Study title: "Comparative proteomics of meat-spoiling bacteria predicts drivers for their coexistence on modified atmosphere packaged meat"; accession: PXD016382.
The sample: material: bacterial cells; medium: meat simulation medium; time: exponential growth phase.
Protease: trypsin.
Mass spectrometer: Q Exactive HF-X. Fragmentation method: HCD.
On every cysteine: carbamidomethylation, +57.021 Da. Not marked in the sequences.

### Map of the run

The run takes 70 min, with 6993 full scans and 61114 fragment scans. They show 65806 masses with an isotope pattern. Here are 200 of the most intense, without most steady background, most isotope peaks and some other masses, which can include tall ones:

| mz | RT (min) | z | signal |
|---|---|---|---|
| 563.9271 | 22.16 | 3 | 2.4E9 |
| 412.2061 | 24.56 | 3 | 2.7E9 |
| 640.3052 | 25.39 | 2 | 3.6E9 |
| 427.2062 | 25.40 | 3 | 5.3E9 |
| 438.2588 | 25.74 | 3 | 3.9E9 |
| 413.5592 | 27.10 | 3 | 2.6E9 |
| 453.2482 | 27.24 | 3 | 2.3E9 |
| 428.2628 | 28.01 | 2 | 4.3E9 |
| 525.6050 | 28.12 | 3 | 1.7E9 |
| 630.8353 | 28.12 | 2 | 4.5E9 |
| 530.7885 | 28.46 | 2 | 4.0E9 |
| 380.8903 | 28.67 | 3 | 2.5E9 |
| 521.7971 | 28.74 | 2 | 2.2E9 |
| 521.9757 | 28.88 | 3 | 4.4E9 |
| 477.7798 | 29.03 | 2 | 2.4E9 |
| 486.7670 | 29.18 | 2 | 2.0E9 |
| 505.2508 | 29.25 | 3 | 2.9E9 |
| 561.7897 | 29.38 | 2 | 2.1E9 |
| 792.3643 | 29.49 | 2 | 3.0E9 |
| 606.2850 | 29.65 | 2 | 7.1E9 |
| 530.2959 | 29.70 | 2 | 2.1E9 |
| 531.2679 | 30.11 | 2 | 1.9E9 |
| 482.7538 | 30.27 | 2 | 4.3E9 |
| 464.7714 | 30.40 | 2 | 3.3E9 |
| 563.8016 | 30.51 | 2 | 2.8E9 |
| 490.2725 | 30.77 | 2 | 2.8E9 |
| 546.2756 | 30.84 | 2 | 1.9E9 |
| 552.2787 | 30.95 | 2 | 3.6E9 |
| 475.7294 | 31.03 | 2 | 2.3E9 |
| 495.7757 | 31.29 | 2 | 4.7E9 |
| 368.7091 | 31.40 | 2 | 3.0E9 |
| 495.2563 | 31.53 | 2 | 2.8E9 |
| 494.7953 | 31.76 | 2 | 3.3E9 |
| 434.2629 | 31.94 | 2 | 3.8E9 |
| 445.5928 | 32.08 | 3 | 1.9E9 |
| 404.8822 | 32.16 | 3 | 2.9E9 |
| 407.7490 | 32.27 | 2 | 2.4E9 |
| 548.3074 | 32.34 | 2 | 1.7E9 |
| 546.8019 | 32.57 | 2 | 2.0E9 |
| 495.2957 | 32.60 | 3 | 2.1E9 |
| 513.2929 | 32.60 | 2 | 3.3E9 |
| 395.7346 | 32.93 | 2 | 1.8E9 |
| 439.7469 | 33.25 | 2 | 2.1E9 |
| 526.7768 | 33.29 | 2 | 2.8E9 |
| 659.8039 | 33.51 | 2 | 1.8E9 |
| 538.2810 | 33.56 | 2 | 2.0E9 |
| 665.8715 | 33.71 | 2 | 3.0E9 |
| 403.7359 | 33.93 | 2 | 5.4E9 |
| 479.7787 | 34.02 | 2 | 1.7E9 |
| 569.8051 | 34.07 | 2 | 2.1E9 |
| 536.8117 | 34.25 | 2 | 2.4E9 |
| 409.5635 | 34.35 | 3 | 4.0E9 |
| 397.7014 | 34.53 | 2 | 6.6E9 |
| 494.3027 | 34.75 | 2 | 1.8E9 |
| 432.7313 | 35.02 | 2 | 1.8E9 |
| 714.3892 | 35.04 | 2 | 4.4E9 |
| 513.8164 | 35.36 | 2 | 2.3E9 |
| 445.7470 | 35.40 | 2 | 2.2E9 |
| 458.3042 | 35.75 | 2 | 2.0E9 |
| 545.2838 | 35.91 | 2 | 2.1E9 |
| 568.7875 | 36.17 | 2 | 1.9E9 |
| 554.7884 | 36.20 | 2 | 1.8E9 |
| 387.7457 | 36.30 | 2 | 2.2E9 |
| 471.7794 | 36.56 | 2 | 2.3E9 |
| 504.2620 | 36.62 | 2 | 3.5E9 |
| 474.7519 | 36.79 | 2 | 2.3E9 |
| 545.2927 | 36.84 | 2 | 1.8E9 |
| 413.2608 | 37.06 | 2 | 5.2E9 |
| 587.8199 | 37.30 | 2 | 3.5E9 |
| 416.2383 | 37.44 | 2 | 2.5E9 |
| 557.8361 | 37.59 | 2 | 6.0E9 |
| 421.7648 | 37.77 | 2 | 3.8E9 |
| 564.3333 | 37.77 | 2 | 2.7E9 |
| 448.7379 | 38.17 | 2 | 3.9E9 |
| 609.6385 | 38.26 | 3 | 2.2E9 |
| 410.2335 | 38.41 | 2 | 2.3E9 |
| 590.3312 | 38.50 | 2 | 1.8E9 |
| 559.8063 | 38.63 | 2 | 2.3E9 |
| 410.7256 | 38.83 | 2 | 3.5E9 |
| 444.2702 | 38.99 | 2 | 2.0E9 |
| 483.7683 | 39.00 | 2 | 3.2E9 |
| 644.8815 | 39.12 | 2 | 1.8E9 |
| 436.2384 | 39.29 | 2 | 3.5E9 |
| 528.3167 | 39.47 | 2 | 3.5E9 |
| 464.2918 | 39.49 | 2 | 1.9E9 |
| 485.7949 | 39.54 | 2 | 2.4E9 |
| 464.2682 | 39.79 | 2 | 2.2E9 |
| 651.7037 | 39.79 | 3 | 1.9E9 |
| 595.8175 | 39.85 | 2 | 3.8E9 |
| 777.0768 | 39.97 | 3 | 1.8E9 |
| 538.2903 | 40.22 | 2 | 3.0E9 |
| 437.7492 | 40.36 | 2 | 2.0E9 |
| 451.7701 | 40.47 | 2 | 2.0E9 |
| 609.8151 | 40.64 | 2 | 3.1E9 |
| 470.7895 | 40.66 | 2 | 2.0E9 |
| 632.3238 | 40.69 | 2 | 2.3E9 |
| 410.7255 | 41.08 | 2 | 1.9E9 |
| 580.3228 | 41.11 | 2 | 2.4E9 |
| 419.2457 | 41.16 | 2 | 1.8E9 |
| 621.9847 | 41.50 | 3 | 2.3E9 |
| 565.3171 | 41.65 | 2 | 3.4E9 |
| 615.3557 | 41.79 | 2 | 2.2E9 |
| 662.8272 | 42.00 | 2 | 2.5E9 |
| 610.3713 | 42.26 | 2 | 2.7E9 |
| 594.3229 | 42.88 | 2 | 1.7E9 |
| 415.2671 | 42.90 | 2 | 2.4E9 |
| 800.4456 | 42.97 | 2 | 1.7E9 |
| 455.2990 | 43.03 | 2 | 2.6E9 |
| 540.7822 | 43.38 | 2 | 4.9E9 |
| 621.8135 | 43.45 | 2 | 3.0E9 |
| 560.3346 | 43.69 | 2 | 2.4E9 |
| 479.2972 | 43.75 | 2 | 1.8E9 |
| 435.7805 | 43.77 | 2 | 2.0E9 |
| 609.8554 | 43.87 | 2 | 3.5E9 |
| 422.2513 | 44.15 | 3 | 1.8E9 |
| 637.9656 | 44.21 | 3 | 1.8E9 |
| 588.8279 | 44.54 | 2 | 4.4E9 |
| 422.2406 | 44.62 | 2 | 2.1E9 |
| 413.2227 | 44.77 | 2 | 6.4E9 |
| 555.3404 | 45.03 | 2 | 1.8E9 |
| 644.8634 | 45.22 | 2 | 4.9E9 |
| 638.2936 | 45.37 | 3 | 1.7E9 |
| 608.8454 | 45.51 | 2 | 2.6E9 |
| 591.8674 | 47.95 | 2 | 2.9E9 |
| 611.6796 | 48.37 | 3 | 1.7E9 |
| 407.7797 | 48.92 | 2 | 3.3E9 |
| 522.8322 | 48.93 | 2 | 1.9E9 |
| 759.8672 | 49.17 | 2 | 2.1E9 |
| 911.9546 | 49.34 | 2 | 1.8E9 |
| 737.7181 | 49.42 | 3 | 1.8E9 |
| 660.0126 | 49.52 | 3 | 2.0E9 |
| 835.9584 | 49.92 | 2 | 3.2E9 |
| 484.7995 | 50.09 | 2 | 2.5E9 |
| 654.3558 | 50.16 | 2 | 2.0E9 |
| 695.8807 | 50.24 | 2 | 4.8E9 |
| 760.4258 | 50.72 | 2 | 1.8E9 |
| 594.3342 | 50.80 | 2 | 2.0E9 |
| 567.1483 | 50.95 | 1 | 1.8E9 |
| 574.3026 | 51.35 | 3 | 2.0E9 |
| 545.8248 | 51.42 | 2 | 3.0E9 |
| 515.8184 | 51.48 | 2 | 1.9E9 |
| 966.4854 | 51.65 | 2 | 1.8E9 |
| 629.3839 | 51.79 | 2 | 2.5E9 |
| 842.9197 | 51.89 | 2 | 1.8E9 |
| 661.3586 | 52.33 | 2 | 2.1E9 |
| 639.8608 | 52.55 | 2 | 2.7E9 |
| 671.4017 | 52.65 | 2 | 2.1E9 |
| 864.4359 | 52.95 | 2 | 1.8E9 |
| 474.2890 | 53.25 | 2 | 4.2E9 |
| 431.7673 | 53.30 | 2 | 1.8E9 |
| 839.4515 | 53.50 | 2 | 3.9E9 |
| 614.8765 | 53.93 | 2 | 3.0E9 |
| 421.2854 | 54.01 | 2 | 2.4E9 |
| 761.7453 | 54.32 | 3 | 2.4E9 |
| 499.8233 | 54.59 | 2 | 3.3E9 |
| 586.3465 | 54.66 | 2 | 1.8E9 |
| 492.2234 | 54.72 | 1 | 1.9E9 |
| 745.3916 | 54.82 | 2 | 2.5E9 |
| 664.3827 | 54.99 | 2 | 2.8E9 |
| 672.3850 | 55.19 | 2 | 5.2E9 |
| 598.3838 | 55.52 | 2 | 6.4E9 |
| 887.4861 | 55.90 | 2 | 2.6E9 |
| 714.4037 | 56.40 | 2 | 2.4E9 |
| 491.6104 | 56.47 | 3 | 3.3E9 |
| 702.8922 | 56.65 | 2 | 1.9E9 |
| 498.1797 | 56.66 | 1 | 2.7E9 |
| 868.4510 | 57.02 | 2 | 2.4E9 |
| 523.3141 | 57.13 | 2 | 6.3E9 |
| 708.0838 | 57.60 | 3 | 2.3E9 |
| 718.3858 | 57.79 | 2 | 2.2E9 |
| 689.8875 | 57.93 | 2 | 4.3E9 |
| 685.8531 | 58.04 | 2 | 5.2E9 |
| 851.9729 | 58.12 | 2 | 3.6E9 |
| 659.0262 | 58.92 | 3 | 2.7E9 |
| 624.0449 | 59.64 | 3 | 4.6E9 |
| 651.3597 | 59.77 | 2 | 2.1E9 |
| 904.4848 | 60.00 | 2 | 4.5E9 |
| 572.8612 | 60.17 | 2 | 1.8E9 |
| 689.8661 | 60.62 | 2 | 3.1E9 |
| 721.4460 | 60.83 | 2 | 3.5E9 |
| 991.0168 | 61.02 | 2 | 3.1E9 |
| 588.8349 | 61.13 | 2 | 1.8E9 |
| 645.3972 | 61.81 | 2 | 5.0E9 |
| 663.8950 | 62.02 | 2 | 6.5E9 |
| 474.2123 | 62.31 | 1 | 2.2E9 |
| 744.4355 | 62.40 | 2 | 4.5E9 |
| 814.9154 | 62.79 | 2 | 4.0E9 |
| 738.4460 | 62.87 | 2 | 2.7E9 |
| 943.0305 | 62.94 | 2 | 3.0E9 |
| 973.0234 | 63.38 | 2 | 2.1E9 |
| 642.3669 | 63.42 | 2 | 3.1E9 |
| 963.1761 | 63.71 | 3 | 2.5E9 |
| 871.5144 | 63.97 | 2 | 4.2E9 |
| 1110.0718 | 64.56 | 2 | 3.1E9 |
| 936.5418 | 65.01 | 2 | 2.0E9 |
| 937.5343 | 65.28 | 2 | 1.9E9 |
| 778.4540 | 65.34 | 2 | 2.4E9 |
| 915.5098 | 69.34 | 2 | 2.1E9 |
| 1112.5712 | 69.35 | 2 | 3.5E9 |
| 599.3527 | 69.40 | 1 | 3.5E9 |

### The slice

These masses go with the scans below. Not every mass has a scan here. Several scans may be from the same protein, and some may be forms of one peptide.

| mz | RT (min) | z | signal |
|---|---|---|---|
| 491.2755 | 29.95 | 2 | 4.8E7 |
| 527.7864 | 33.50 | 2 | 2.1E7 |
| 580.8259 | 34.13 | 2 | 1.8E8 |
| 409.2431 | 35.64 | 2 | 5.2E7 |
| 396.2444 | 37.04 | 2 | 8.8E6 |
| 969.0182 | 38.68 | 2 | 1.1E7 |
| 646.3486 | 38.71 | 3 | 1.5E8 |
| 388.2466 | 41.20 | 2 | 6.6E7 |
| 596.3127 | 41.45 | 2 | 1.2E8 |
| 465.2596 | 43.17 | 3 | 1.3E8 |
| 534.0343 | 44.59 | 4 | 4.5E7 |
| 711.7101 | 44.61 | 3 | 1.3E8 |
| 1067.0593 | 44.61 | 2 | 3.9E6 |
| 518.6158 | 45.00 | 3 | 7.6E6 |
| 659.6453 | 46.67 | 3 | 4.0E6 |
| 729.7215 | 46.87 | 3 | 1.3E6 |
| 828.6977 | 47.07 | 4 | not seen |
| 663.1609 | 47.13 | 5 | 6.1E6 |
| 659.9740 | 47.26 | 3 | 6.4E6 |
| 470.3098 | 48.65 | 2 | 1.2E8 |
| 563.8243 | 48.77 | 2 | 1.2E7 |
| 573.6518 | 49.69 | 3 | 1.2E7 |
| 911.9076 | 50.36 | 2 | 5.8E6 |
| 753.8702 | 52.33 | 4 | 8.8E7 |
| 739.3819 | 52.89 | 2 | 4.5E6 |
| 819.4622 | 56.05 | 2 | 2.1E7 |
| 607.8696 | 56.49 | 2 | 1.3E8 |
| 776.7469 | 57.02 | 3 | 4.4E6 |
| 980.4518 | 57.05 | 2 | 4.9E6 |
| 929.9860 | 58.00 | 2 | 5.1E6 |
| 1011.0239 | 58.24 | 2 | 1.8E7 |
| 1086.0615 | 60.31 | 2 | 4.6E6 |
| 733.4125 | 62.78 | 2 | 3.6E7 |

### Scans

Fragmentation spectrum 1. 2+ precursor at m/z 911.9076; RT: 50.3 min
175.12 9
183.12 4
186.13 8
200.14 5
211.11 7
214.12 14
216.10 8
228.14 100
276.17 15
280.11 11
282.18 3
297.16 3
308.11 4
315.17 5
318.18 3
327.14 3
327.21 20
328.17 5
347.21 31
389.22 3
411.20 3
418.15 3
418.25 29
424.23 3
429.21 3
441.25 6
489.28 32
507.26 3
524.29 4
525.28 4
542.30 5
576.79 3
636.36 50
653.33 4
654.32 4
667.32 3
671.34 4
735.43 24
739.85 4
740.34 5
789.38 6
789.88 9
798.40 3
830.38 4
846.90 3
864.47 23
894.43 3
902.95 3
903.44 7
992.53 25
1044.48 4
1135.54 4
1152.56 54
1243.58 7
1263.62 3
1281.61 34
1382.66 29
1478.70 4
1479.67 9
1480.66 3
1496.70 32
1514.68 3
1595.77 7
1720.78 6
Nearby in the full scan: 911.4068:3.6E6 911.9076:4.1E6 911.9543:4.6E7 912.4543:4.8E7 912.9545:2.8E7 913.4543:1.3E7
Peaks accounted for: y4 (318.18), y5 (389.22), y7 (667.32), y8 (830.38), y10 (1044.48), y12 (1243.58), y15 (1514.68), b2 (308.11), y2-H2O (186.13), y14-NH3 (1382.66), y15-H2O (1496.70), a2 (280.11)
Suggested sequence: CFN(+0.98)GVAQDVYDYAGGGK isolated at M+1
Estimated probability: 65%
Alternatives: n/a
Source protein: asparaginase (CKN69_04070, A0A2R7ZUR7), if the peptide is right

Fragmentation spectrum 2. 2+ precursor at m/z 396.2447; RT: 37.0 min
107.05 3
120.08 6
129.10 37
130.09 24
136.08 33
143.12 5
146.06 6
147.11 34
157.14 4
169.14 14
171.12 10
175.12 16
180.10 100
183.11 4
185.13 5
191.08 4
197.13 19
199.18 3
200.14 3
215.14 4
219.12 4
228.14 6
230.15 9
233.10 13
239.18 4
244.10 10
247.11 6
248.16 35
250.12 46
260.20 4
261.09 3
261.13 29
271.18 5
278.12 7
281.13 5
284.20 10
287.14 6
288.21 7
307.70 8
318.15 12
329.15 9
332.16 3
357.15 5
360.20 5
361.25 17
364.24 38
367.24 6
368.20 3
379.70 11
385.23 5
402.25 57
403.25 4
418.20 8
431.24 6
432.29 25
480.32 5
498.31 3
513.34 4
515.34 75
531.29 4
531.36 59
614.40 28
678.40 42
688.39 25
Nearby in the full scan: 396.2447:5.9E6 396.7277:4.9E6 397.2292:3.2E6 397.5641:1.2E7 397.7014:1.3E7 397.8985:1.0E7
Peaks accounted for: y1 (147.11), y2 (248.16), y3 (361.25), y4 (432.29), y5 (531.36), y6 (678.40), b2 (261.13), b3 (360.20), b4 (431.24), y1-H2O (129.10), y1-NH3 (130.09), y2-H2O (230.15), y5-H2O (513.34), y6-CH4SO (614.40), b2-CH4SO (197.13), b4-CH4SO (367.24), b5-CH4SO (480.32), precursor-CH4SO++ (364.24), internal VAL (284.20), internal M(+15.99)VA (318.15)
Suggested sequence: LM(+15.99)VALTK
Estimated probability: 99%
Alternatives: n/a
Source protein: asparaginase (CKN69_04070, A0A2R7ZUR7)

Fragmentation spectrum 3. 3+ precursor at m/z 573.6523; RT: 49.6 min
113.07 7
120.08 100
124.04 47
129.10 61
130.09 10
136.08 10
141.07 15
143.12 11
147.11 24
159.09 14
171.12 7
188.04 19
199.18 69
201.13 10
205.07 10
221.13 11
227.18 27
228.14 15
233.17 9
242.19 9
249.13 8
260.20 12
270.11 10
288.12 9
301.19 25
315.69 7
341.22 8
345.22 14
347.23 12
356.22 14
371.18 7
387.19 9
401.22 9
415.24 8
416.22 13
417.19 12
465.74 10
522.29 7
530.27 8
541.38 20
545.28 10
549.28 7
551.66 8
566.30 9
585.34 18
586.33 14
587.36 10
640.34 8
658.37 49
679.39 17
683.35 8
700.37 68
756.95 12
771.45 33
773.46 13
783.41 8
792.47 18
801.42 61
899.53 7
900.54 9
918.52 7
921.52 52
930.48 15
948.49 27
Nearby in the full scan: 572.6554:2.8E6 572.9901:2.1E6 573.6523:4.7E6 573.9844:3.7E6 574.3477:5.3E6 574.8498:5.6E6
Peaks accounted for: y1 (147.11), y3 (301.19), y4 (416.22), y6 (586.33), y7 (700.37), y8 (801.42), y8++ (401.22), y9 (948.49), b2 (242.19), b6 (658.37), b7 (771.45), y1-H2O (129.10), y1-NH3 (130.09), y7-NH3 (683.35), y8-H2O (783.41), y9-H2O (930.48), y9-H2O++ (465.74), y10-H2O++ (522.29), internal GL-CO (143.12), internal GL (171.12), internal FT-CO (221.13), internal FT (249.13), internal N(+0.98)GP (270.11), internal EMGV (417.19), immonium F (120.08)
Suggested sequence: LKEMGVIFTNGLN(+0.98)GPK
Estimated probability: 75%
Alternatives: LKEMGVIFTN(+0.98)GLNGPK [20%]
Source protein: asparaginase (CKN69_04070, A0A2R7ZUR7)

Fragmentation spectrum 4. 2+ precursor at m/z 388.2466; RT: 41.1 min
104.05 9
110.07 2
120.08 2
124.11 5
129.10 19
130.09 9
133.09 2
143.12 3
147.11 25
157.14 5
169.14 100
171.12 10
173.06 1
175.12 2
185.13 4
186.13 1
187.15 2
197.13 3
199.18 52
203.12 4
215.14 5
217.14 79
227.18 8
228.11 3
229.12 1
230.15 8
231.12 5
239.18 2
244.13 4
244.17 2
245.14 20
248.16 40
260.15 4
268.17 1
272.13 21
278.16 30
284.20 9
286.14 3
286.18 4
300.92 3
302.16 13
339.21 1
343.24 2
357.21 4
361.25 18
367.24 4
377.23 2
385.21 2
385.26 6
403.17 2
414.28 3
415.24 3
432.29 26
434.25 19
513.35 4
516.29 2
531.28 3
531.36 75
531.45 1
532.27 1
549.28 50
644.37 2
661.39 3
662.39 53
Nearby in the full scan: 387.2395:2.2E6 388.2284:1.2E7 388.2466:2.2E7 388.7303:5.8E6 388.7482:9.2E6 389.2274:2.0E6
Compared with scan 2, this peptide measures about 16.00 Da lighter. The peaks in common include that scan's y1, y2, y3, y4 and y5. Shifted by that mass: that scan's b2 to 245.14, b4 to 415.24.
Peaks accounted for: y1 (147.11), y2 (248.16), y3 (361.25), y4 (432.29), y5 (531.36), b2 (245.14), b4 (415.24), y1-H2O (129.10), y1-NH3 (130.09), y2-H2O (230.15), y3-H2O (343.24), y4-H2O (414.28), y5-H2O (513.35), a2 (217.14), internal VA-CO (143.12), internal AL-CO (157.14), internal VA (171.12), internal AL (185.13), internal LT-CO (187.15), internal LT-H2O (197.13), internal MV-CO (203.12), internal LT (215.14), internal MV (231.12), internal ALT-H2O (268.17), internal VAL (284.20), internal ALT (286.18), internal MVA (302.16), immonium M (104.05)
Suggested sequence: LMVALTK
Estimated probability: 99%
Alternatives: n/a
Source protein: asparaginase (CKN69_04070, A0A2R7ZUR7)

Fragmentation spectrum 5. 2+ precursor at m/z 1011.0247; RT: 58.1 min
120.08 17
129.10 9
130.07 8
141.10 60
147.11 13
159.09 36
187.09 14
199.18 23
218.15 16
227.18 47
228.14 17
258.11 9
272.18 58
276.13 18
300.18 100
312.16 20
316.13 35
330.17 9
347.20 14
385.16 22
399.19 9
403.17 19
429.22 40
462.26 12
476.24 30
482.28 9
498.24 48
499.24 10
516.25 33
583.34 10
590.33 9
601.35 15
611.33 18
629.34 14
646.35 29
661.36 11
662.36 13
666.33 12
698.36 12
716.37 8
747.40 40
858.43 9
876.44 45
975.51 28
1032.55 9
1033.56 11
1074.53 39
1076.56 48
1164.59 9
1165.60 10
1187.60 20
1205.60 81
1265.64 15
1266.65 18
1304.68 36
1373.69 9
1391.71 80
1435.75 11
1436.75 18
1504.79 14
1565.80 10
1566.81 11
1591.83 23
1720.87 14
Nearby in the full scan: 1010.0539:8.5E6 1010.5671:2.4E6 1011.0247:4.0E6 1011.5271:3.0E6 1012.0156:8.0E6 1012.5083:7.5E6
Peaks accounted for: y1 (147.11), y2 (218.15), y3 (347.20), y4 (476.24), y6 (646.35), y7 (747.40), y8 (876.44), y9 (975.51), y10 (1076.56), y11 (1205.60), y12 (1304.68), y13 (1391.71), y14 (1504.79), y15 (1591.83), y16 (1720.87), b2 (300.18), b3 (429.22), b4 (516.25), b5 (629.34), b6 (716.37), y1-H2O (129.10), y3-NH3 (330.17), y8-H2O (858.43), y11-H2O (1187.60), y13-H2O (1373.69), b4-H2O (498.24), b5-H2O (611.33), b6-H2O (698.36), a2 (272.18), a5 (601.35), internal WE (316.13), internal WES-H2O (385.16), internal WES (403.17), immonium W (159.09)
Suggested sequence: IWESLSVETVETGIEEAK isolated at M+1
Estimated probability: 99%
Alternatives: n/a
Source protein: Alanine--tRNA ligase (alaS, A0A7Z8CXM3)

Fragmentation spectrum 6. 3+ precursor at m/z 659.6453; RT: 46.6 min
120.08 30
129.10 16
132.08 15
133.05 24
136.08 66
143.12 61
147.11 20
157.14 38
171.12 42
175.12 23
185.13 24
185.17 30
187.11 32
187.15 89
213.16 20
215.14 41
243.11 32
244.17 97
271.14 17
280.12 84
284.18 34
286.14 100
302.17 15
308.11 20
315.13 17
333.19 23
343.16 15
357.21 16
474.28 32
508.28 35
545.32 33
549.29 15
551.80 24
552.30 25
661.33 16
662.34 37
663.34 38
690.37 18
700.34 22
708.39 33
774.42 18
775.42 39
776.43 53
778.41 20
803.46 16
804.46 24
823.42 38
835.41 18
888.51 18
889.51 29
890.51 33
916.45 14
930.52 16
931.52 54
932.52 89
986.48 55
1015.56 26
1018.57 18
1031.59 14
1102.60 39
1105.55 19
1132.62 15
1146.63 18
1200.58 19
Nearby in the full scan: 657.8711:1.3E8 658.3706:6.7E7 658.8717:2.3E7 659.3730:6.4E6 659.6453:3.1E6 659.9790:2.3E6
Peaks accounted for: y1 (175.12), y5 (474.28), y6 (545.32), y7 (708.39), y8 (823.42), y9 (986.48), y11 (1200.58), y13++ (700.34), y16++ (835.41), b2 (308.11), a1 (133.05), a2 (280.12), internal AGGG (243.11), internal NGV (271.14), internal AQD (315.13), internal QDV (343.16), immonium F (120.08), immonium Y (136.08)
Suggested sequence: CFNGVAQDVYDYAGGGKR
Estimated probability: 99%
Alternatives: n/a
Source protein: asparaginase (CKN69_04070, A0A2R7ZUR7)

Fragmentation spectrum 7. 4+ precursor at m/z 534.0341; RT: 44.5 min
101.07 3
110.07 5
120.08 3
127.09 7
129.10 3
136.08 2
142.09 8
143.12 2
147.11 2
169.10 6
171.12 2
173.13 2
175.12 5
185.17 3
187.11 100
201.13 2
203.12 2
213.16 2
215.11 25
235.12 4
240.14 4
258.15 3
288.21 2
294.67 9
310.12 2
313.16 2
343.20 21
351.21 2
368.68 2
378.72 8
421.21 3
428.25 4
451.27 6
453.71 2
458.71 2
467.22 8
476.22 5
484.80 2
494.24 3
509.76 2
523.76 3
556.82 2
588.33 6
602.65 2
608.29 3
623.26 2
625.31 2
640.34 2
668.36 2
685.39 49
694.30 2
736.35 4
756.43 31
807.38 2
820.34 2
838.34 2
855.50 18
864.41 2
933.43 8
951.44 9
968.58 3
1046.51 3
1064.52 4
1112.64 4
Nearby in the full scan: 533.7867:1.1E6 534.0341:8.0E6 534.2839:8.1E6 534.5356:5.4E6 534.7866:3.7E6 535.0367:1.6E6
Peaks accounted for: y1 (175.12), y2 (288.21), y3 (451.27), y4 (588.33), y4++ (294.67), y5 (685.39), y5++ (343.20), y6 (756.43), y6++ (378.72), y7 (855.50), y7++ (428.25), y8 (968.58), y8++ (484.80), y10 (1112.64), y10++ (556.82), y17+++ (602.65), y18+++ (640.34), b2 (215.11), y5-NH3 (668.36), b9-NH3++ (467.22), a2 (187.11), internal LG-CO (143.12), internal AP (169.10), internal LG (171.12), internal SL-CO (173.13), internal VL-CO (185.17), internal SL (201.13), internal VL (213.16), internal PH (235.12), internal GSL-H2O (240.14), internal GSL (258.15), internal GDH (310.12), immonium Q (101.07), immonium H (110.07), immonium Y (136.08)
Suggested sequence: DVLGDHANQAGSLVAPHYLR
Estimated probability: 99%
Alternatives: n/a
Source protein: Alanine--tRNA ligase (alaS, A0A7Z8CXM3)

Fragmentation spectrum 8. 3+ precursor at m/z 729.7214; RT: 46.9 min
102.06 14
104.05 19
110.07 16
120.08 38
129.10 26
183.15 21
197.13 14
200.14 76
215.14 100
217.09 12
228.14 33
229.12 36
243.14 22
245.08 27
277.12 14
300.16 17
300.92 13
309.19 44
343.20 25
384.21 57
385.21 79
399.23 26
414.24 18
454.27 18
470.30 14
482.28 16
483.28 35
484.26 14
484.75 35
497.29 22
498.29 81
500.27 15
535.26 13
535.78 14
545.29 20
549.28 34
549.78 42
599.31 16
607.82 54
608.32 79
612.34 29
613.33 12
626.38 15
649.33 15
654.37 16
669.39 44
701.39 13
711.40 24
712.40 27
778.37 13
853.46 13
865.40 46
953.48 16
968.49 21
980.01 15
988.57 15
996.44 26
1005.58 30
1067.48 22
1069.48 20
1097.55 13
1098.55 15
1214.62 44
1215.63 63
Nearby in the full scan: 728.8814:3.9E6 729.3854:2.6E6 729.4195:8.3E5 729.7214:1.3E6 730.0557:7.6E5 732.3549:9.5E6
Peaks accounted for: y6 (649.33), y7 (778.37), y8 (865.40), y9 (996.44), y10 (1067.48), y19++ (980.01), b2 (228.14), y1-H2O (129.10), b10-H2O (988.57), a2 (200.14), immonium E (102.06), immonium M (104.05), immonium H (110.07)
Suggested sequence: NILVLHTGGTIAMSEDQTTGK isolated at M+1
Estimated probability: 90%
Alternatives: n/a
Source protein: asparaginase (CKN69_04070, A0A2R7ZUR7)

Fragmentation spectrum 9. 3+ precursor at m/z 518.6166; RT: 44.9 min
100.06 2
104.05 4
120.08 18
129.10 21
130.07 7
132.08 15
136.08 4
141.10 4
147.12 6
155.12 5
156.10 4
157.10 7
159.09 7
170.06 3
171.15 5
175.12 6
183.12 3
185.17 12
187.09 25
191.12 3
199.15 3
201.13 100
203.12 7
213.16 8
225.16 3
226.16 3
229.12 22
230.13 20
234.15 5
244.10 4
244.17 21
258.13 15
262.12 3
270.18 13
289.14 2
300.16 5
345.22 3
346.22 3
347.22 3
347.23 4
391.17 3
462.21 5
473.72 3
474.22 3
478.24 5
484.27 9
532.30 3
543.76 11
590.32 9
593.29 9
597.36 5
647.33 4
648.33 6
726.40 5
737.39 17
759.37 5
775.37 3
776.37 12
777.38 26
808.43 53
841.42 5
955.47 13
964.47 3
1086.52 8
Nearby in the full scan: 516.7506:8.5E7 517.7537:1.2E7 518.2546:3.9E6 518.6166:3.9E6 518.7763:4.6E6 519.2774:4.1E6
Peaks accounted for: y1 (175.12), y4 (484.27), y5 (597.36), y6 (726.40), y7 (841.42), y8 (955.47), y8++ (478.24), y9 (1086.52), y9++ (543.76), y10++ (593.29), b2 (157.10), b3 (270.18), a2 (129.10), immonium M (104.05)
Suggested sequence: GVLVVMNDEIHTAR
Estimated probability: 99%
Alternatives: n/a
Source protein: asparaginase (CKN69_04070, A0A2R7ZUR7)

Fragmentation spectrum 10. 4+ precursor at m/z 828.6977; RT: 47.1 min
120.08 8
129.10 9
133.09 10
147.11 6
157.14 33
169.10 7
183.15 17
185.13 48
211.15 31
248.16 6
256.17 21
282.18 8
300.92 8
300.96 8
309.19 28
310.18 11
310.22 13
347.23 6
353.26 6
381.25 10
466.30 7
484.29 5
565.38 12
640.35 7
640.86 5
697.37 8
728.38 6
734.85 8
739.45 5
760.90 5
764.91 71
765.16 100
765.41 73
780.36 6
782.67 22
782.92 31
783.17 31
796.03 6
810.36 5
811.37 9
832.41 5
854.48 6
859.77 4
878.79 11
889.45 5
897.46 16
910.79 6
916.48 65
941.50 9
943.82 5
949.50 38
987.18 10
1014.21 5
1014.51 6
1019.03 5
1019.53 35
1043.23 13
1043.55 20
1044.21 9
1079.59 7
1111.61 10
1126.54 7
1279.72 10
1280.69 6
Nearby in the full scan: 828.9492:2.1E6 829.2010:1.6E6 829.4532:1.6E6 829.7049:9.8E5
Peaks accounted for: y1 (147.11), y2 (248.16), y3 (347.23), y4 (484.29), y7 (739.45), y8 (854.48), y9 (941.50), y11 (1111.61), y13 (1279.72), y13++ (640.35), y14++ (697.37), y21++ (1019.03), y29+++ (897.46), y30+++ (916.48), y31+++ (949.50), y32+++ (987.18), y33+++ (1019.53), y34+++ (1043.23), y34++++ (782.67), b2 (185.13), b3 (256.17), b5 (466.30), b6 (565.38), y1-H2O (129.10), a2 (157.14), internal IAP (282.18), internal APLV (381.25), y34++++ 13C (782.92), y34++++ 13C2 (783.17)
Suggested sequence: AIAPLVGGGGGGRPDMAQAGGKNPAGLSDALAHVTK
Estimated probability: 90%
Alternatives: n/a
Source protein: Alanine--tRNA ligase (alaS, A0A7Z8CXM3)

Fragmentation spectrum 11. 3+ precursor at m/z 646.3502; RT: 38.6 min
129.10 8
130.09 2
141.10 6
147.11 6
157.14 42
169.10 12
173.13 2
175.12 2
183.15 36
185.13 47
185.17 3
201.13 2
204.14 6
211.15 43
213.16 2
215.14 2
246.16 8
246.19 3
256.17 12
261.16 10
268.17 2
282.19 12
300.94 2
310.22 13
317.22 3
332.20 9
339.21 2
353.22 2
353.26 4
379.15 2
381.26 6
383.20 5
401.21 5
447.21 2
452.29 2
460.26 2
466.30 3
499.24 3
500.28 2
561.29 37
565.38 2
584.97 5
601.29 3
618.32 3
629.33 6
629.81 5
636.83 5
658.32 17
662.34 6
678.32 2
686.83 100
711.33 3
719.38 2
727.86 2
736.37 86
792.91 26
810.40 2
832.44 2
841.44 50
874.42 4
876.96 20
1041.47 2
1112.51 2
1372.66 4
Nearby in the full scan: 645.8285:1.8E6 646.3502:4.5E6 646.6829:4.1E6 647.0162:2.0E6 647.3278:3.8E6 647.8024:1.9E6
Relative to scan 10, the neutral mass is about 1374.73 Da lighter. Shared peaks include that scan's b2, b3, b6 and y1. Moved by the same mass, divided by the ion's charge: scan 10's y33+++ to 561.29 (y19+++ here), y34+++ to 584.97 (y20+++ here).
Peaks accounted for: y1 (147.11), y2 (204.14), y3 (261.16), y4 (332.20), y5 (460.26), y7 (662.34), y9 (874.42), y13++ (601.29), y14++ (629.81), y15++ (658.32), y16 (1372.66), y16++ (686.83), y17++ (736.37), y18++ (792.91), y19++ (841.44), y19+++ (561.29), y20++ (876.96), y20+++ (584.97), b2 (185.13), b3 (256.17), b4 (353.22), b6 (565.38), y1-H2O (129.10), y1-NH3 (130.09), y16-NH3++ (678.32), y17-NH3++ (727.86), y19-H2O++ (832.44), a2 (157.14), internal AP-CO (141.10), internal AP (169.10), internal PL-CO (183.15), internal LV-CO (185.17), internal PL (211.15), internal LV (213.16), internal IAP (282.19), internal PLV (310.22), internal APLV (381.26)
Suggested sequence: AIAPLVGGGGGGRPDMAQAGGK
Estimated probability: 99%
Alternatives: n/a
Source protein: Alanine--tRNA ligase (alaS, A0A7Z8CXM3)

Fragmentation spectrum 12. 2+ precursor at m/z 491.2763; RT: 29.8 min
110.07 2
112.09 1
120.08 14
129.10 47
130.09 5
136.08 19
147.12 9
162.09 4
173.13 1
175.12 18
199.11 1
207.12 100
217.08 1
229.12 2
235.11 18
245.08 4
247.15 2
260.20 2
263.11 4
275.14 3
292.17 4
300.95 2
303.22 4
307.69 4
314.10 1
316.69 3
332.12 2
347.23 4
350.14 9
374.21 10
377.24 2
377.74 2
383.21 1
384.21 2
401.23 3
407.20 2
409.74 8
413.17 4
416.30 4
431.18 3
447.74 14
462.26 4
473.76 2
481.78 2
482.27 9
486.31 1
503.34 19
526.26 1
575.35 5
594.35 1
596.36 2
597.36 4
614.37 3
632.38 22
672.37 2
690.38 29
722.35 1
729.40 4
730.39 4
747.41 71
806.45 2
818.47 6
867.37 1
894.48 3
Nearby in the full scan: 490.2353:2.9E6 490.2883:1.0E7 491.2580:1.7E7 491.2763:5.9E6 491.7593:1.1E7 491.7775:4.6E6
Peaks accounted for: y1 (147.12), y2 (260.20), y3 (347.23), y4 (462.26), y5 (575.35), y6 (690.38), y7 (818.47), y7++ (409.74), b2 (292.17), b3 (407.20), b6 (722.35), y1-H2O (129.10), y1-NH3 (130.09), y6-H2O (672.37), y7-NH3++ (401.23), b2-NH3 (275.14), precursor-H2O++ (482.27), immonium Y (136.08)
Suggested sequence: YKDIDSIK
Estimated probability: 55%
Alternatives: YKDLDSIK [30%]
Source protein: asparaginase (CKN69_04070, A0A2R7ZUR7)
Further peaks fit a co-eluting peptide: SFDESLKR, 2+, precursor 491.26. Ions: y1 (175.12), b2 (235.11), y2 (303.22), b3 (350.14), y3 (416.30), y4 (503.34), y5 (632.38), y6 (747.41), y7 (894.48)

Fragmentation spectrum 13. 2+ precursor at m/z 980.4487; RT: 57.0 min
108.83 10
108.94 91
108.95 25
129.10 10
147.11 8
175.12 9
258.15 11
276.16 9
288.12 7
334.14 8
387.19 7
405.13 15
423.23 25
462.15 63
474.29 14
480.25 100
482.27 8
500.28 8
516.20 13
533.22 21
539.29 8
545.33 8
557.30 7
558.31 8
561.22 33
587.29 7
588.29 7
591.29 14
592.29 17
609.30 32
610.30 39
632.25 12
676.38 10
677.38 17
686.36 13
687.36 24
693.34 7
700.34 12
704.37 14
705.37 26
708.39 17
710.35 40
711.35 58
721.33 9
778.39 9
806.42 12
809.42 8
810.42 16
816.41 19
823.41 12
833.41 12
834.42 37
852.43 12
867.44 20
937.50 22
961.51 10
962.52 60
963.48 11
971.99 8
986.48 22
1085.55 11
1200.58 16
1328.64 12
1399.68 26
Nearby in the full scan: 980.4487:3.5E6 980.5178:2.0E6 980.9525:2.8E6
Compared with scan 6, this peptide measures about 17.03 Da lighter. The peaks in common include scan 6's y1, y5, y6, y7, y8, y9, y11 and y13++.
Peaks accounted for: y1 (175.12), y5 (474.29), y6 (545.33), y7 (708.39), y8 (823.41), y9 (986.48), y10 (1085.55), y11 (1200.58), y12 (1328.64), y13 (1399.68), y13++ (700.34), y15++ (778.39), b3 (405.13), b4 (462.15), b5 (561.22), b6 (632.25), a5 (533.22)
Suggested sequence: CFN(-17.03)GVAQDVYDYAGGGKR
Estimated probability: 75%
Alternatives: n/a
Source protein: asparaginase (CKN69_04070, A0A2R7ZUR7), if the peptide is right

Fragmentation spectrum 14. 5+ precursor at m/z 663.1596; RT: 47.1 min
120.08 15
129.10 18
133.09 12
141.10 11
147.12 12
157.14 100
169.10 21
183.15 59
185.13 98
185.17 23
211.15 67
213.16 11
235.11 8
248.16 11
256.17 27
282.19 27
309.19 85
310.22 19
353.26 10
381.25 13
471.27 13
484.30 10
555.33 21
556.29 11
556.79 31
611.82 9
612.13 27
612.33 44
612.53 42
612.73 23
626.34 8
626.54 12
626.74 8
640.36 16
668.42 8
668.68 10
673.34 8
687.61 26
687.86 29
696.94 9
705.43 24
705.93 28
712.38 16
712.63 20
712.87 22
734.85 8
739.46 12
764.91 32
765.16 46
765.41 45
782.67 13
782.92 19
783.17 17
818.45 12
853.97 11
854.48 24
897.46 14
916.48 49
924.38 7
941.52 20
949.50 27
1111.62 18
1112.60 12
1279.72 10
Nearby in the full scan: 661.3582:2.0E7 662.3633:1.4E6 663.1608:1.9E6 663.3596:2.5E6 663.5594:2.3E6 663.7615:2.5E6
Same neutral mass as scan 10, in a different charge state and at about the same time. Shared peaks include scan 10's y8, y9, y11, y13, y13++, y29+++, y30+++ and y31+++.
Peaks accounted for: y1 (147.12), y2 (248.16), y4 (484.30), y5 (555.33), y6 (668.42), y7 (739.46), y8 (854.48), y9 (941.52), y9++ (471.27), y11 (1111.62), y13 (1279.72), y13++ (640.36), y17++ (818.45), y18++ (853.97), y19+++ (612.33), y29+++ (897.46), y30+++ (916.48), y31+++ (949.50), y33^5 (612.13), b2 (185.13), b3 (256.17), y1-H2O (129.10), a2 (157.14), internal IAP (282.19), internal PLV (310.22), internal APLV (381.25)
Suggested sequence: AIAPLVGGGGGGRPDMAQAGGKNPAGLSDALAHVTK
Estimated probability: 90%
Alternatives: n/a
Source protein: Alanine--tRNA ligase (alaS, A0A7Z8CXM3)

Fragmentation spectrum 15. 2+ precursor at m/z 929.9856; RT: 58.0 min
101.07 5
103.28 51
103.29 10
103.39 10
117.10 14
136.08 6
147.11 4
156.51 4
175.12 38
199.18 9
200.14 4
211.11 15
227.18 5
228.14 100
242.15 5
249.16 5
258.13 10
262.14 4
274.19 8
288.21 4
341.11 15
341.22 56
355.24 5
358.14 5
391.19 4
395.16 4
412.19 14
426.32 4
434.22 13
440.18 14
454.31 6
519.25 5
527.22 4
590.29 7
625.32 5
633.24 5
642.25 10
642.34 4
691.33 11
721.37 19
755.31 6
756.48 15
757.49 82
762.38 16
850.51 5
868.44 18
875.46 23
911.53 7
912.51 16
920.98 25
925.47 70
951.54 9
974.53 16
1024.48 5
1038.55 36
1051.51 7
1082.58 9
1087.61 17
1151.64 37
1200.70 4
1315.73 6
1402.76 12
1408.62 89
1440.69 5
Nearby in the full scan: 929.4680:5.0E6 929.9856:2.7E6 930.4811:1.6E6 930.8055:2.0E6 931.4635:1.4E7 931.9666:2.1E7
Peaks accounted for: y1 (147.11), y2 (262.14), y3 (391.19), y4 (519.25), y5 (590.29), y6 (691.33), y7 (762.38), y8 (875.46), y9 (974.53), y10 (1087.61), y11 (1200.70), y12 (1315.73), y13 (1402.76), b3 (358.14), b3-NH3 (341.11), b4-NH3 (440.18), b5-NH3 (527.22), b6-NH3 (642.25), a1 (101.07), precursor-H2O++ (920.98)
Suggested sequence: QN(+0.98)NVSDILVLATAQEDK
Estimated probability: 55%
Alternatives: QNN(+0.98)VSDILVLATAQEDK [45%]
Source protein: Alanine--tRNA ligase (alaS, A0A7Z8CXM3)

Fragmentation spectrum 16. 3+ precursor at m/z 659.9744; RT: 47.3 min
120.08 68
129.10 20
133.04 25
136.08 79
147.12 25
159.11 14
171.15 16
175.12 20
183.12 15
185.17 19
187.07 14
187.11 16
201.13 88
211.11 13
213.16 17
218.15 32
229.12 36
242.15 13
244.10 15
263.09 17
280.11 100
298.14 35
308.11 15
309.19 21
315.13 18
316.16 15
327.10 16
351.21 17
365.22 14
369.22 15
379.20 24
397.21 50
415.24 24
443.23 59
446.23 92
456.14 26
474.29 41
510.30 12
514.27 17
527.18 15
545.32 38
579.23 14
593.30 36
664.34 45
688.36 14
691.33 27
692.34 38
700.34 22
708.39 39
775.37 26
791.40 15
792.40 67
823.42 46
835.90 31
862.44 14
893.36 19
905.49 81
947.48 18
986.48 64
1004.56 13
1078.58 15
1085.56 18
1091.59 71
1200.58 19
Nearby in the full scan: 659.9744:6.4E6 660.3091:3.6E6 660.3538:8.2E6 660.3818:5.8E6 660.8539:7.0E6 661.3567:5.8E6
Compared with scan 6, the neutral mass is about 0.99 Da heavier. Recurring here: that scan's y1, y5, y6, y7, y8, y9, y11 and y13++. Moved by the same mass, divided by the ion's charge: that scan's y16++ to 835.90.
Peaks accounted for: y1 (175.12), y5 (474.29), y6 (545.32), y7 (708.39), y8 (823.42), y9 (986.48), y10 (1085.56), y11 (1200.58), y13++ (700.34), y16++ (835.90), b2 (308.11), b5 (579.23), b8 (893.36), y13-H2O++ (691.33), a1 (133.04), a2 (280.11), internal AQD (315.13), immonium F (120.08), immonium Y (136.08)
Suggested sequence: CFN(+0.98)GVAQDVYDYAGGGKR
Estimated probability: 95%
Alternatives: n/a
Source protein: asparaginase (CKN69_04070, A0A2R7ZUR7)

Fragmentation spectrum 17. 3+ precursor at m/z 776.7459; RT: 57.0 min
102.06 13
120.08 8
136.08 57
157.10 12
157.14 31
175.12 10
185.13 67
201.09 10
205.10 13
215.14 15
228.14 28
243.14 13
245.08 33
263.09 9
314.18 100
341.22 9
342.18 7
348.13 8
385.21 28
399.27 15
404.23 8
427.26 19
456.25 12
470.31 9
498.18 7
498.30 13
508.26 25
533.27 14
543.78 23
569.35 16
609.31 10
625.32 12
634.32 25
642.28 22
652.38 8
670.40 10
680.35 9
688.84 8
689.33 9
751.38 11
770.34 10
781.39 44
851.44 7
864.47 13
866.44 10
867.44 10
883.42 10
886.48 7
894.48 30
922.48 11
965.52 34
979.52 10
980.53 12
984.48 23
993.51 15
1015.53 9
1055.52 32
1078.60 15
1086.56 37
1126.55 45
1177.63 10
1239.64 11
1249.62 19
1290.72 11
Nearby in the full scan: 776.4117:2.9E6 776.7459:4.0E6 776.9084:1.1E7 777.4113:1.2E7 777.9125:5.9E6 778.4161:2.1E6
Peaks accounted for: y1 (175.12), y3 (404.23), y4 (533.27), y5 (634.32), y6 (781.39), y7 (894.48), y8 (965.52), y9 (1078.60), b5 (569.35), b6 (670.40), b8 (886.48), b9 (1015.53), b9++ (508.26), b10 (1086.56), b10++ (543.78), b11 (1249.62), b11++ (625.32), internal IEA (314.18), immonium E (102.06), immonium F (120.08), immonium Y (136.08)
Suggested sequence: RIEAVTSEEAYLALFTEQTR isolated at M+1
Estimated probability: 99%
Alternatives: n/a
Source protein: Alanine--tRNA ligase (alaS, A0A7Z8CXM3)

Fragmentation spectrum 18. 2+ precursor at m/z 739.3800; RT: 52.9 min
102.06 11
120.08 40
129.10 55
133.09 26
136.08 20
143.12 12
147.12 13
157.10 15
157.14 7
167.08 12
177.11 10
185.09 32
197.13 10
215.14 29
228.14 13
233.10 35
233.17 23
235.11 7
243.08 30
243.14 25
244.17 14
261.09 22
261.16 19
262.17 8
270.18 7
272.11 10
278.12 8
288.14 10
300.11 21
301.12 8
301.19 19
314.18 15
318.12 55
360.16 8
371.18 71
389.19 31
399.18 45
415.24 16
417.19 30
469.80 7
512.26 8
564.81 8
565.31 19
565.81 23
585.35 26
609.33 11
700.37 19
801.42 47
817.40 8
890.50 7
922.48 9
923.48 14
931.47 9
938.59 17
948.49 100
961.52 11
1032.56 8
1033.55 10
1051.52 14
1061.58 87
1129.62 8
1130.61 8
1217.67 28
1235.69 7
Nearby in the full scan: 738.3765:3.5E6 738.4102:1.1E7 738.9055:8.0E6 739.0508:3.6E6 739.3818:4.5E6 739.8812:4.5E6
Peaks accounted for: y1 (147.12), y2 (244.17), y3 (301.19), y4 (415.24), y6 (585.35), y7 (700.37), y8 (801.42), y9 (948.49), y10 (1061.58), y12 (1217.67), y12++ (609.33), b2 (261.09), b3 (318.12), b4 (417.19), y1-H2O (129.10), y9-NH3 (931.47), b2-H2O (243.08), b3-H2O (300.11), b4-H2O (399.18), b5-H2O (512.26), a1 (102.06), a2 (233.10), a4 (389.19), internal GV (157.10), internal LN (228.14), internal IF-CO (233.17), internal IF (261.16), internal GVI (270.18), internal MGV (288.14), immonium F (120.08)
Suggested sequence: EMGVIFTN(+0.98)GLNGPK
Estimated probability: 99%
Alternatives: n/a
Source protein: asparaginase (CKN69_04070, A0A2R7ZUR7)

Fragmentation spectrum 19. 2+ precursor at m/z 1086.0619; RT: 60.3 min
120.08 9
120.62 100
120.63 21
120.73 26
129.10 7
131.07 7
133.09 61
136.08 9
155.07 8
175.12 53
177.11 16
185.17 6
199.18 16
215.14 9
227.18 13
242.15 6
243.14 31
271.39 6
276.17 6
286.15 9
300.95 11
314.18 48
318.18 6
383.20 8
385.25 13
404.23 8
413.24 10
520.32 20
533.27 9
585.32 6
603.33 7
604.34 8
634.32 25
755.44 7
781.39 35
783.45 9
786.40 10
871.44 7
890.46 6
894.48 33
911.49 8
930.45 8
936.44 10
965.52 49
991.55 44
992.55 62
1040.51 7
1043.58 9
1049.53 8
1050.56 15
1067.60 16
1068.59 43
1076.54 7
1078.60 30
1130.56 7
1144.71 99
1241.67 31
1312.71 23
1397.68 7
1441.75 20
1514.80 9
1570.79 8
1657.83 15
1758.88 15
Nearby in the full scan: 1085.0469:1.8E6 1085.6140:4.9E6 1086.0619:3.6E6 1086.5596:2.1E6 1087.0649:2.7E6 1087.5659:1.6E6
Peaks accounted for: y1 (175.12), y2 (276.17), y3 (404.23), y4 (533.27), y5 (634.32), y6 (781.39), y7 (894.48), y8 (965.52), y9 (1078.60), y10 (1241.67), y11 (1312.71), y12 (1441.75), y13 (1570.79), y14 (1657.83), y15 (1758.88), b2 (243.14), b3 (314.18), b4 (413.24), b9 (930.45), a2 (215.14), a4 (385.25), immonium F (120.08), immonium Y (136.08)
Suggested sequence: IEAVTSEEAYLALFTEQTR
Estimated probability: 99%
Alternatives: n/a
Source protein: Alanine--tRNA ligase (alaS, A0A7Z8CXM3)

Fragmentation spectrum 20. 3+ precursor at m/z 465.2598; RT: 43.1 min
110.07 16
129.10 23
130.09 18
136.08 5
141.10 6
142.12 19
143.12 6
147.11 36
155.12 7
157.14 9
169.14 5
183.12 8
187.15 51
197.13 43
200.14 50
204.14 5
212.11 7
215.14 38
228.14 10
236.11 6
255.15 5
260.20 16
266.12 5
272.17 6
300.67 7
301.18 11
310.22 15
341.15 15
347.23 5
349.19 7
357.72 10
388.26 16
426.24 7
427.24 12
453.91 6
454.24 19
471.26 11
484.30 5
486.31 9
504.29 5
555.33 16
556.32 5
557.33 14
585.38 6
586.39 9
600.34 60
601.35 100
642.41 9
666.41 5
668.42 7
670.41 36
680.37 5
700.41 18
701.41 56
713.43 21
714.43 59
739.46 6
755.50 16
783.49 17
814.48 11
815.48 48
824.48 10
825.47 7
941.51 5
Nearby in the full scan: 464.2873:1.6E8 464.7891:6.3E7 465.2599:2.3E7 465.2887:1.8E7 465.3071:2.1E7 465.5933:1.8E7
Against scan 14, this peptide measures about 1918.00 Da lighter. Shared peaks include scan 14's y1, y4, y5, y6, y7, y9 and y9++.
Peaks accounted for: y1 (147.11), y3 (347.23), y4 (484.30), y5 (555.33), y6 (668.42), y7 (739.46), y9 (941.51), y9++ (471.26), y11++ (556.32), y13+++ (427.24), b2 (212.11), y1-H2O (129.10), y1-NH3 (130.09), b3-NH3 (266.12), a3 (255.15), immonium H (110.07)
Suggested sequence: NPAGLSDALAHVTK
Estimated probability: 90%
Alternatives: n/a
Source protein: Alanine--tRNA ligase (alaS, A0A7Z8CXM3)

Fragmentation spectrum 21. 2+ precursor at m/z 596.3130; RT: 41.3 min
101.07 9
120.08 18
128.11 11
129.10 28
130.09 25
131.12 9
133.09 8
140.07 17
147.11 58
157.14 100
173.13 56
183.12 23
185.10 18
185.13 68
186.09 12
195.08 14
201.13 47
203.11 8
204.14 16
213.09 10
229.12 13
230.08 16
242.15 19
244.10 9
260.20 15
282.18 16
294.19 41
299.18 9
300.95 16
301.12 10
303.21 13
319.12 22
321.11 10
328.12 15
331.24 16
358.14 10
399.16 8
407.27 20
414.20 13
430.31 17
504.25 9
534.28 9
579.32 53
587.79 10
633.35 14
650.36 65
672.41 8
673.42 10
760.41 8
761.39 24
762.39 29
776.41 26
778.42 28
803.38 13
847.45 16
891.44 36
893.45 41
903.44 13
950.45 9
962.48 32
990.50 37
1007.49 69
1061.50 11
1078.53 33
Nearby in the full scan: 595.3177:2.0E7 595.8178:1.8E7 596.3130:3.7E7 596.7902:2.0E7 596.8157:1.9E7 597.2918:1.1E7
Peaks accounted for: y1 (147.11), y2 (294.19), y3 (407.27), y5 (579.32), y6 (650.36), y7 (778.42), y8 (893.45), y9 (1007.49), y9++ (504.25), y10 (1078.53), b2 (185.13), b3 (299.18), b4 (414.20), y1-H2O (129.10), y1-NH3 (130.09), y7-H2O (760.41), y7-NH3 (761.39), y10-NH3 (1061.50), a2 (157.14), internal AN (186.09), internal DI (229.12), internal ND (230.08), internal DQ (244.10), internal AND (301.12), internal NDQ (358.14), immonium Q (101.07), immonium F (120.08)
Suggested sequence: LANDQAGDIFK
Estimated probability: 99%
Alternatives: n/a
Source protein: Alanine--tRNA ligase (alaS, A0A7Z8CXM3)
Further peaks fit a co-eluting peptide: VTVEEVNAAMK, 2+, precursor 595.82. Ions: b2 (201.13), y5 (534.28), y6 (633.35), y7 (762.39), y8 (891.44)

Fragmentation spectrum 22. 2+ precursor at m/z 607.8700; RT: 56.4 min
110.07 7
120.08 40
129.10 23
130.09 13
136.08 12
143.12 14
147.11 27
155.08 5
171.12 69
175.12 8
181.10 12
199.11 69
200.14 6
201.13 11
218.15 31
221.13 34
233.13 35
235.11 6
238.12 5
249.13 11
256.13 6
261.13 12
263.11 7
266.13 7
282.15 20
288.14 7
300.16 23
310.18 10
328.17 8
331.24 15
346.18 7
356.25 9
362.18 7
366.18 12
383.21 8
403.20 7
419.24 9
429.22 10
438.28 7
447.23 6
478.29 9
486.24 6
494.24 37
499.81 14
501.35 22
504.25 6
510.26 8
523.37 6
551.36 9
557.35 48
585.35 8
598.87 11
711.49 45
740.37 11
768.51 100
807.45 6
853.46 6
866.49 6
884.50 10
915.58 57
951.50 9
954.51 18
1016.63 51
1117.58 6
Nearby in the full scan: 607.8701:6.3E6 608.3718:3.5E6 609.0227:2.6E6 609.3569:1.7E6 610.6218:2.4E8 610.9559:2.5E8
Peaks accounted for: y1 (147.11), y2 (218.15), y3 (331.24), y5 (501.35), y7 (711.49), y7++ (356.25), y8 (768.51), y9 (915.58), y10 (1016.63), y11++ (557.35), b2 (199.11), b3 (300.16), b4 (447.23), b5 (504.25), b9 (884.50), y1-H2O (129.10), y1-NH3 (130.09), y2-H2O (200.14), y2-NH3 (201.13), y10-H2O++ (499.81), b2-H2O (181.10), b3-H2O (282.15), b4-H2O (429.22), b5-H2O (486.24), b9-H2O (866.49), a2 (171.12), a4 (419.24), internal GP (155.08), internal TF-CO (221.13), internal TF (249.13), internal PTF-H2O (328.17), internal PTF (346.18), internal PTFG (403.20), immonium F (120.08)
Suggested sequence: TPTFGPIGLIAK
Estimated probability: 99%
Alternatives: n/a
Source protein: asparaginase (CKN69_04070, A0A2R7ZUR7)

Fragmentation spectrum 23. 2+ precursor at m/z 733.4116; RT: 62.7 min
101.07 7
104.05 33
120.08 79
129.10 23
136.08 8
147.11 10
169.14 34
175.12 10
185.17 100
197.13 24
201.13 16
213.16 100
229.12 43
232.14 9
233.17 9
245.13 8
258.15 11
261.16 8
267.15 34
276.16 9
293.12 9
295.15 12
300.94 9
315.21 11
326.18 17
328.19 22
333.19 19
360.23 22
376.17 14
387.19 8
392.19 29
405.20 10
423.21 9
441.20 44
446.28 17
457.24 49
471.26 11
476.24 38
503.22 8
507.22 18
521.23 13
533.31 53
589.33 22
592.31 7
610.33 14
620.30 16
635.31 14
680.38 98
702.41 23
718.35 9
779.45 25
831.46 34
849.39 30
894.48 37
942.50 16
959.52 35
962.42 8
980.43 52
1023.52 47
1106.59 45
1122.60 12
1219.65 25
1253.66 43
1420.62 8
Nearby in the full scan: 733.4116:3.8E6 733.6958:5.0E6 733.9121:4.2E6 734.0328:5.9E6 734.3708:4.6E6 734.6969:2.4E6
Peaks accounted for: y1 (147.11), y2 (276.16), y3 (405.20), y4 (476.24), y5 (589.33), y6 (702.41), y7 (831.46), y8 (959.52), y9 (1106.59), y10 (1253.66), b2 (213.16), b3 (360.23), y1-H2O (129.10), y2-H2O (258.15), y3-H2O (387.19), y8-NH3 (942.50), y8-H2O++ (471.26), a2 (185.17), internal FFQ (423.21), immonium Q (101.07), immonium F (120.08)
Suggested sequence: VLFFQELIAEEK
Estimated probability: 99%
Alternatives: n/a
Source protein: asparaginase (CKN69_04070, A0A2R7ZUR7)

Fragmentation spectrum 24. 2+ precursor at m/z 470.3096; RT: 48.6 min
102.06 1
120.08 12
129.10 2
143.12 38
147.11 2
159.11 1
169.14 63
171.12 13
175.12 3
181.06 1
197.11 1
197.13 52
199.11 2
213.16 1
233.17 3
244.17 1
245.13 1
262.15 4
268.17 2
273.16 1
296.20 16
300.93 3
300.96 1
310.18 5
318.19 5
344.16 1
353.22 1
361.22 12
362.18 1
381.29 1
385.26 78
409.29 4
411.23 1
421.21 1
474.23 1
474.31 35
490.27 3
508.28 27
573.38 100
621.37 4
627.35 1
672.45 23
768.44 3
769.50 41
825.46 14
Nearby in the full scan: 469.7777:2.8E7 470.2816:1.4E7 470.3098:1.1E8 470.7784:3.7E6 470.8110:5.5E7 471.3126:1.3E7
Peaks accounted for: y1 (175.12), y2 (262.15), y3 (361.22), y4 (474.31), y5 (573.38), y6 (672.45), y7 (769.50), y7++ (385.26), b2 (171.12), b3 (268.17), y2-NH3 (245.13), a2 (143.12), internal PV-CO (169.14), internal PV (197.13), internal VL (213.16), internal PVV (296.20), internal IPVV (409.29)
Suggested sequence: GIPVVLVSR
Estimated probability: 99%
Alternatives: n/a
Source protein: asparaginase (CKN69_04070, A0A2R7ZUR7)
Further peaks fit a co-eluting peptide: IGFIPTYK, 2+, precursor 469.78. Ions: y1 (147.11), y2 (310.18), b3 (318.19), y3 (411.23), y4 (508.28), y5 (621.37), y6 (768.44), y7 (825.46)

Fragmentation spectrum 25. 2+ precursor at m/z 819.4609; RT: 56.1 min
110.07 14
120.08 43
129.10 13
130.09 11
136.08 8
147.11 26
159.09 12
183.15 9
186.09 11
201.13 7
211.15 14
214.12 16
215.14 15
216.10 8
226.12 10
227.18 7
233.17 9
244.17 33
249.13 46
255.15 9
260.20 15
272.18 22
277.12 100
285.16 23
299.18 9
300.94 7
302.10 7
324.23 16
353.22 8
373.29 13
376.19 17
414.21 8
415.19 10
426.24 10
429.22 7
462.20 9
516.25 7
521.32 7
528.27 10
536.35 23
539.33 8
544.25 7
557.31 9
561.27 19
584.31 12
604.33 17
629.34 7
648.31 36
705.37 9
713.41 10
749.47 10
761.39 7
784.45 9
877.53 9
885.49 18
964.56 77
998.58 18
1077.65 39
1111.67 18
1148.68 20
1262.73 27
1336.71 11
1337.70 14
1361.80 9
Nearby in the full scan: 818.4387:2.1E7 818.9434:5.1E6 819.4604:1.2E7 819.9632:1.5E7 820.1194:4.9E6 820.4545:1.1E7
Peaks accounted for: y1 (147.11), y2 (260.20), y3 (373.29), y4 (536.35), y6 (749.47), y7 (877.53), y8 (964.56), y9 (1077.65), y9++ (539.33), y10 (1148.68), y11 (1262.73), y12 (1361.80), b2 (277.12), b3 (376.19), b5 (561.27), b7 (761.39), y1-H2O (129.10), y1-NH3 (130.09), b5-NH3 (544.25), a2 (249.13), internal NA (186.09), internal IS (201.13), internal VN (214.12), internal SQ (216.10), internal LL (227.18), internal VNA (285.16), internal NAI (299.18), internal EVNA (414.21), internal SQNV (429.22), immonium F (120.08), immonium Y (136.08)
Suggested sequence: FEVNAISQNVYLLK
Estimated probability: 99%
Alternatives: n/a
Source protein: asparaginase (CKN69_04070, A0A2R7ZUR7)

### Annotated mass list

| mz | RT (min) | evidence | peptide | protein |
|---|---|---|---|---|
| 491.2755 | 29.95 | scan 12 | YKDIDSIK (I or L uncertain) | asparaginase (A0A2R7ZUR7) |
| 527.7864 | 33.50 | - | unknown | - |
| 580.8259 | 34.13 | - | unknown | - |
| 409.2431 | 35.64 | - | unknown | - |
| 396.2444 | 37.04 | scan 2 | LM(+15.99)VALTK | asparaginase (A0A2R7ZUR7) |
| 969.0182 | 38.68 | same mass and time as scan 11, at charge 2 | AIAPLVGGGGGGRPDMAQAGGK | alaS |
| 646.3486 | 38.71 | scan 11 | AIAPLVGGGGGGRPDMAQAGGK | alaS |
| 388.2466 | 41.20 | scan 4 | LMVALTK | asparaginase (A0A2R7ZUR7) |
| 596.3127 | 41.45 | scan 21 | LANDQAGDIFK | alaS |
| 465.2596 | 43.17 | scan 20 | NPAGLSDALAHVTK | alaS |
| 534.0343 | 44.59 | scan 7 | DVLGDHANQAGSLVAPHYLR | alaS |
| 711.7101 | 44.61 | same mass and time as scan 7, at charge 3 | DVLGDHANQAGSLVAPHYLR | alaS |
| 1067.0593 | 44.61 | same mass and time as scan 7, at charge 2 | DVLGDHANQAGSLVAPHYLR | alaS |
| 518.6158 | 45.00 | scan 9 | GVLVVMNDEIHTAR | asparaginase (A0A2R7ZUR7) |
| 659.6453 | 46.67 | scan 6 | CFNGVAQDVYDYAGGGKR | asparaginase (A0A2R7ZUR7) |
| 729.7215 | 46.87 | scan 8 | NILVLHTGGTIAMSEDQTTGK isolated at M+1 | asparaginase (A0A2R7ZUR7) |
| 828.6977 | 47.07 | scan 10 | AIAPLVGGGGGGRPDMAQAGGKNPAGLSDALAHVTK | alaS |
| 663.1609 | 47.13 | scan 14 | AIAPLVGGGGGGRPDMAQAGGKNPAGLSDALAHVTK | alaS |
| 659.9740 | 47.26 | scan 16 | CFN(+0.98)GVAQDVYDYAGGGKR | asparaginase (A0A2R7ZUR7) |
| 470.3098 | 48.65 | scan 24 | GIPVVLVSR | asparaginase (A0A2R7ZUR7) |
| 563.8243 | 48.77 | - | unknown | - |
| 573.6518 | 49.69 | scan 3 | LKEMGVIFTNGLN(+0.98)GPK (site uncertain) | asparaginase (A0A2R7ZUR7) |
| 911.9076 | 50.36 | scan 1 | CFN(+0.98)GVAQDVYDYAGGGK isolated at M+1 (uncertain) | asparaginase (A0A2R7ZUR7), if the peptide is right |
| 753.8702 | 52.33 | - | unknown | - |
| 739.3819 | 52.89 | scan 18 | EMGVIFTN(+0.98)GLNGPK | asparaginase (A0A2R7ZUR7) |
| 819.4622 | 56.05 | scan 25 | FEVNAISQNVYLLK | asparaginase (A0A2R7ZUR7) |
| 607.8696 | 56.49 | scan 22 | TPTFGPIGLIAK | asparaginase (A0A2R7ZUR7) |
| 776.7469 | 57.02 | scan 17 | RIEAVTSEEAYLALFTEQTR isolated at M+1 | alaS |
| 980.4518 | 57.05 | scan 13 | CFN(-17.03)GVAQDVYDYAGGGKR (uncertain) | asparaginase (A0A2R7ZUR7), if the peptide is right |
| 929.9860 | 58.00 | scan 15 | QN(+0.98)NVSDILVLATAQEDK (site uncertain) | alaS |
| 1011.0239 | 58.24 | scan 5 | IWESLSVETVETGIEEAK isolated at M+1 | alaS |
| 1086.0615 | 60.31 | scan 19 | IEAVTSEEAYLALFTEQTR | alaS |
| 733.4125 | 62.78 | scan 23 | VLFFQELIAEEK | asparaginase (A0A2R7ZUR7) |

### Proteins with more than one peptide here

- Scans 2, 3, 4, 6, 8, 9, 12, 16, 18, 22, 23, 24 and 25: 11 peptides of asparaginase (CKN69_04070, A0A2R7ZUR7). These scans cover residues 3-23, 144-157, 172-183, 186-211, 257-299 and 304-318 of its 321 residues. Scans 1 and 13 may belong here too.
- Scans 5, 7, 10, 11, 14, 15, 17, 19, 20 and 21: 9 peptides of Alanine--tRNA ligase (alaS, A0A7Z8CXM3). These scans cover residues 581-600, 625-642, 699-718, 759-769, 801-817 and 841-876 of its 882 residues.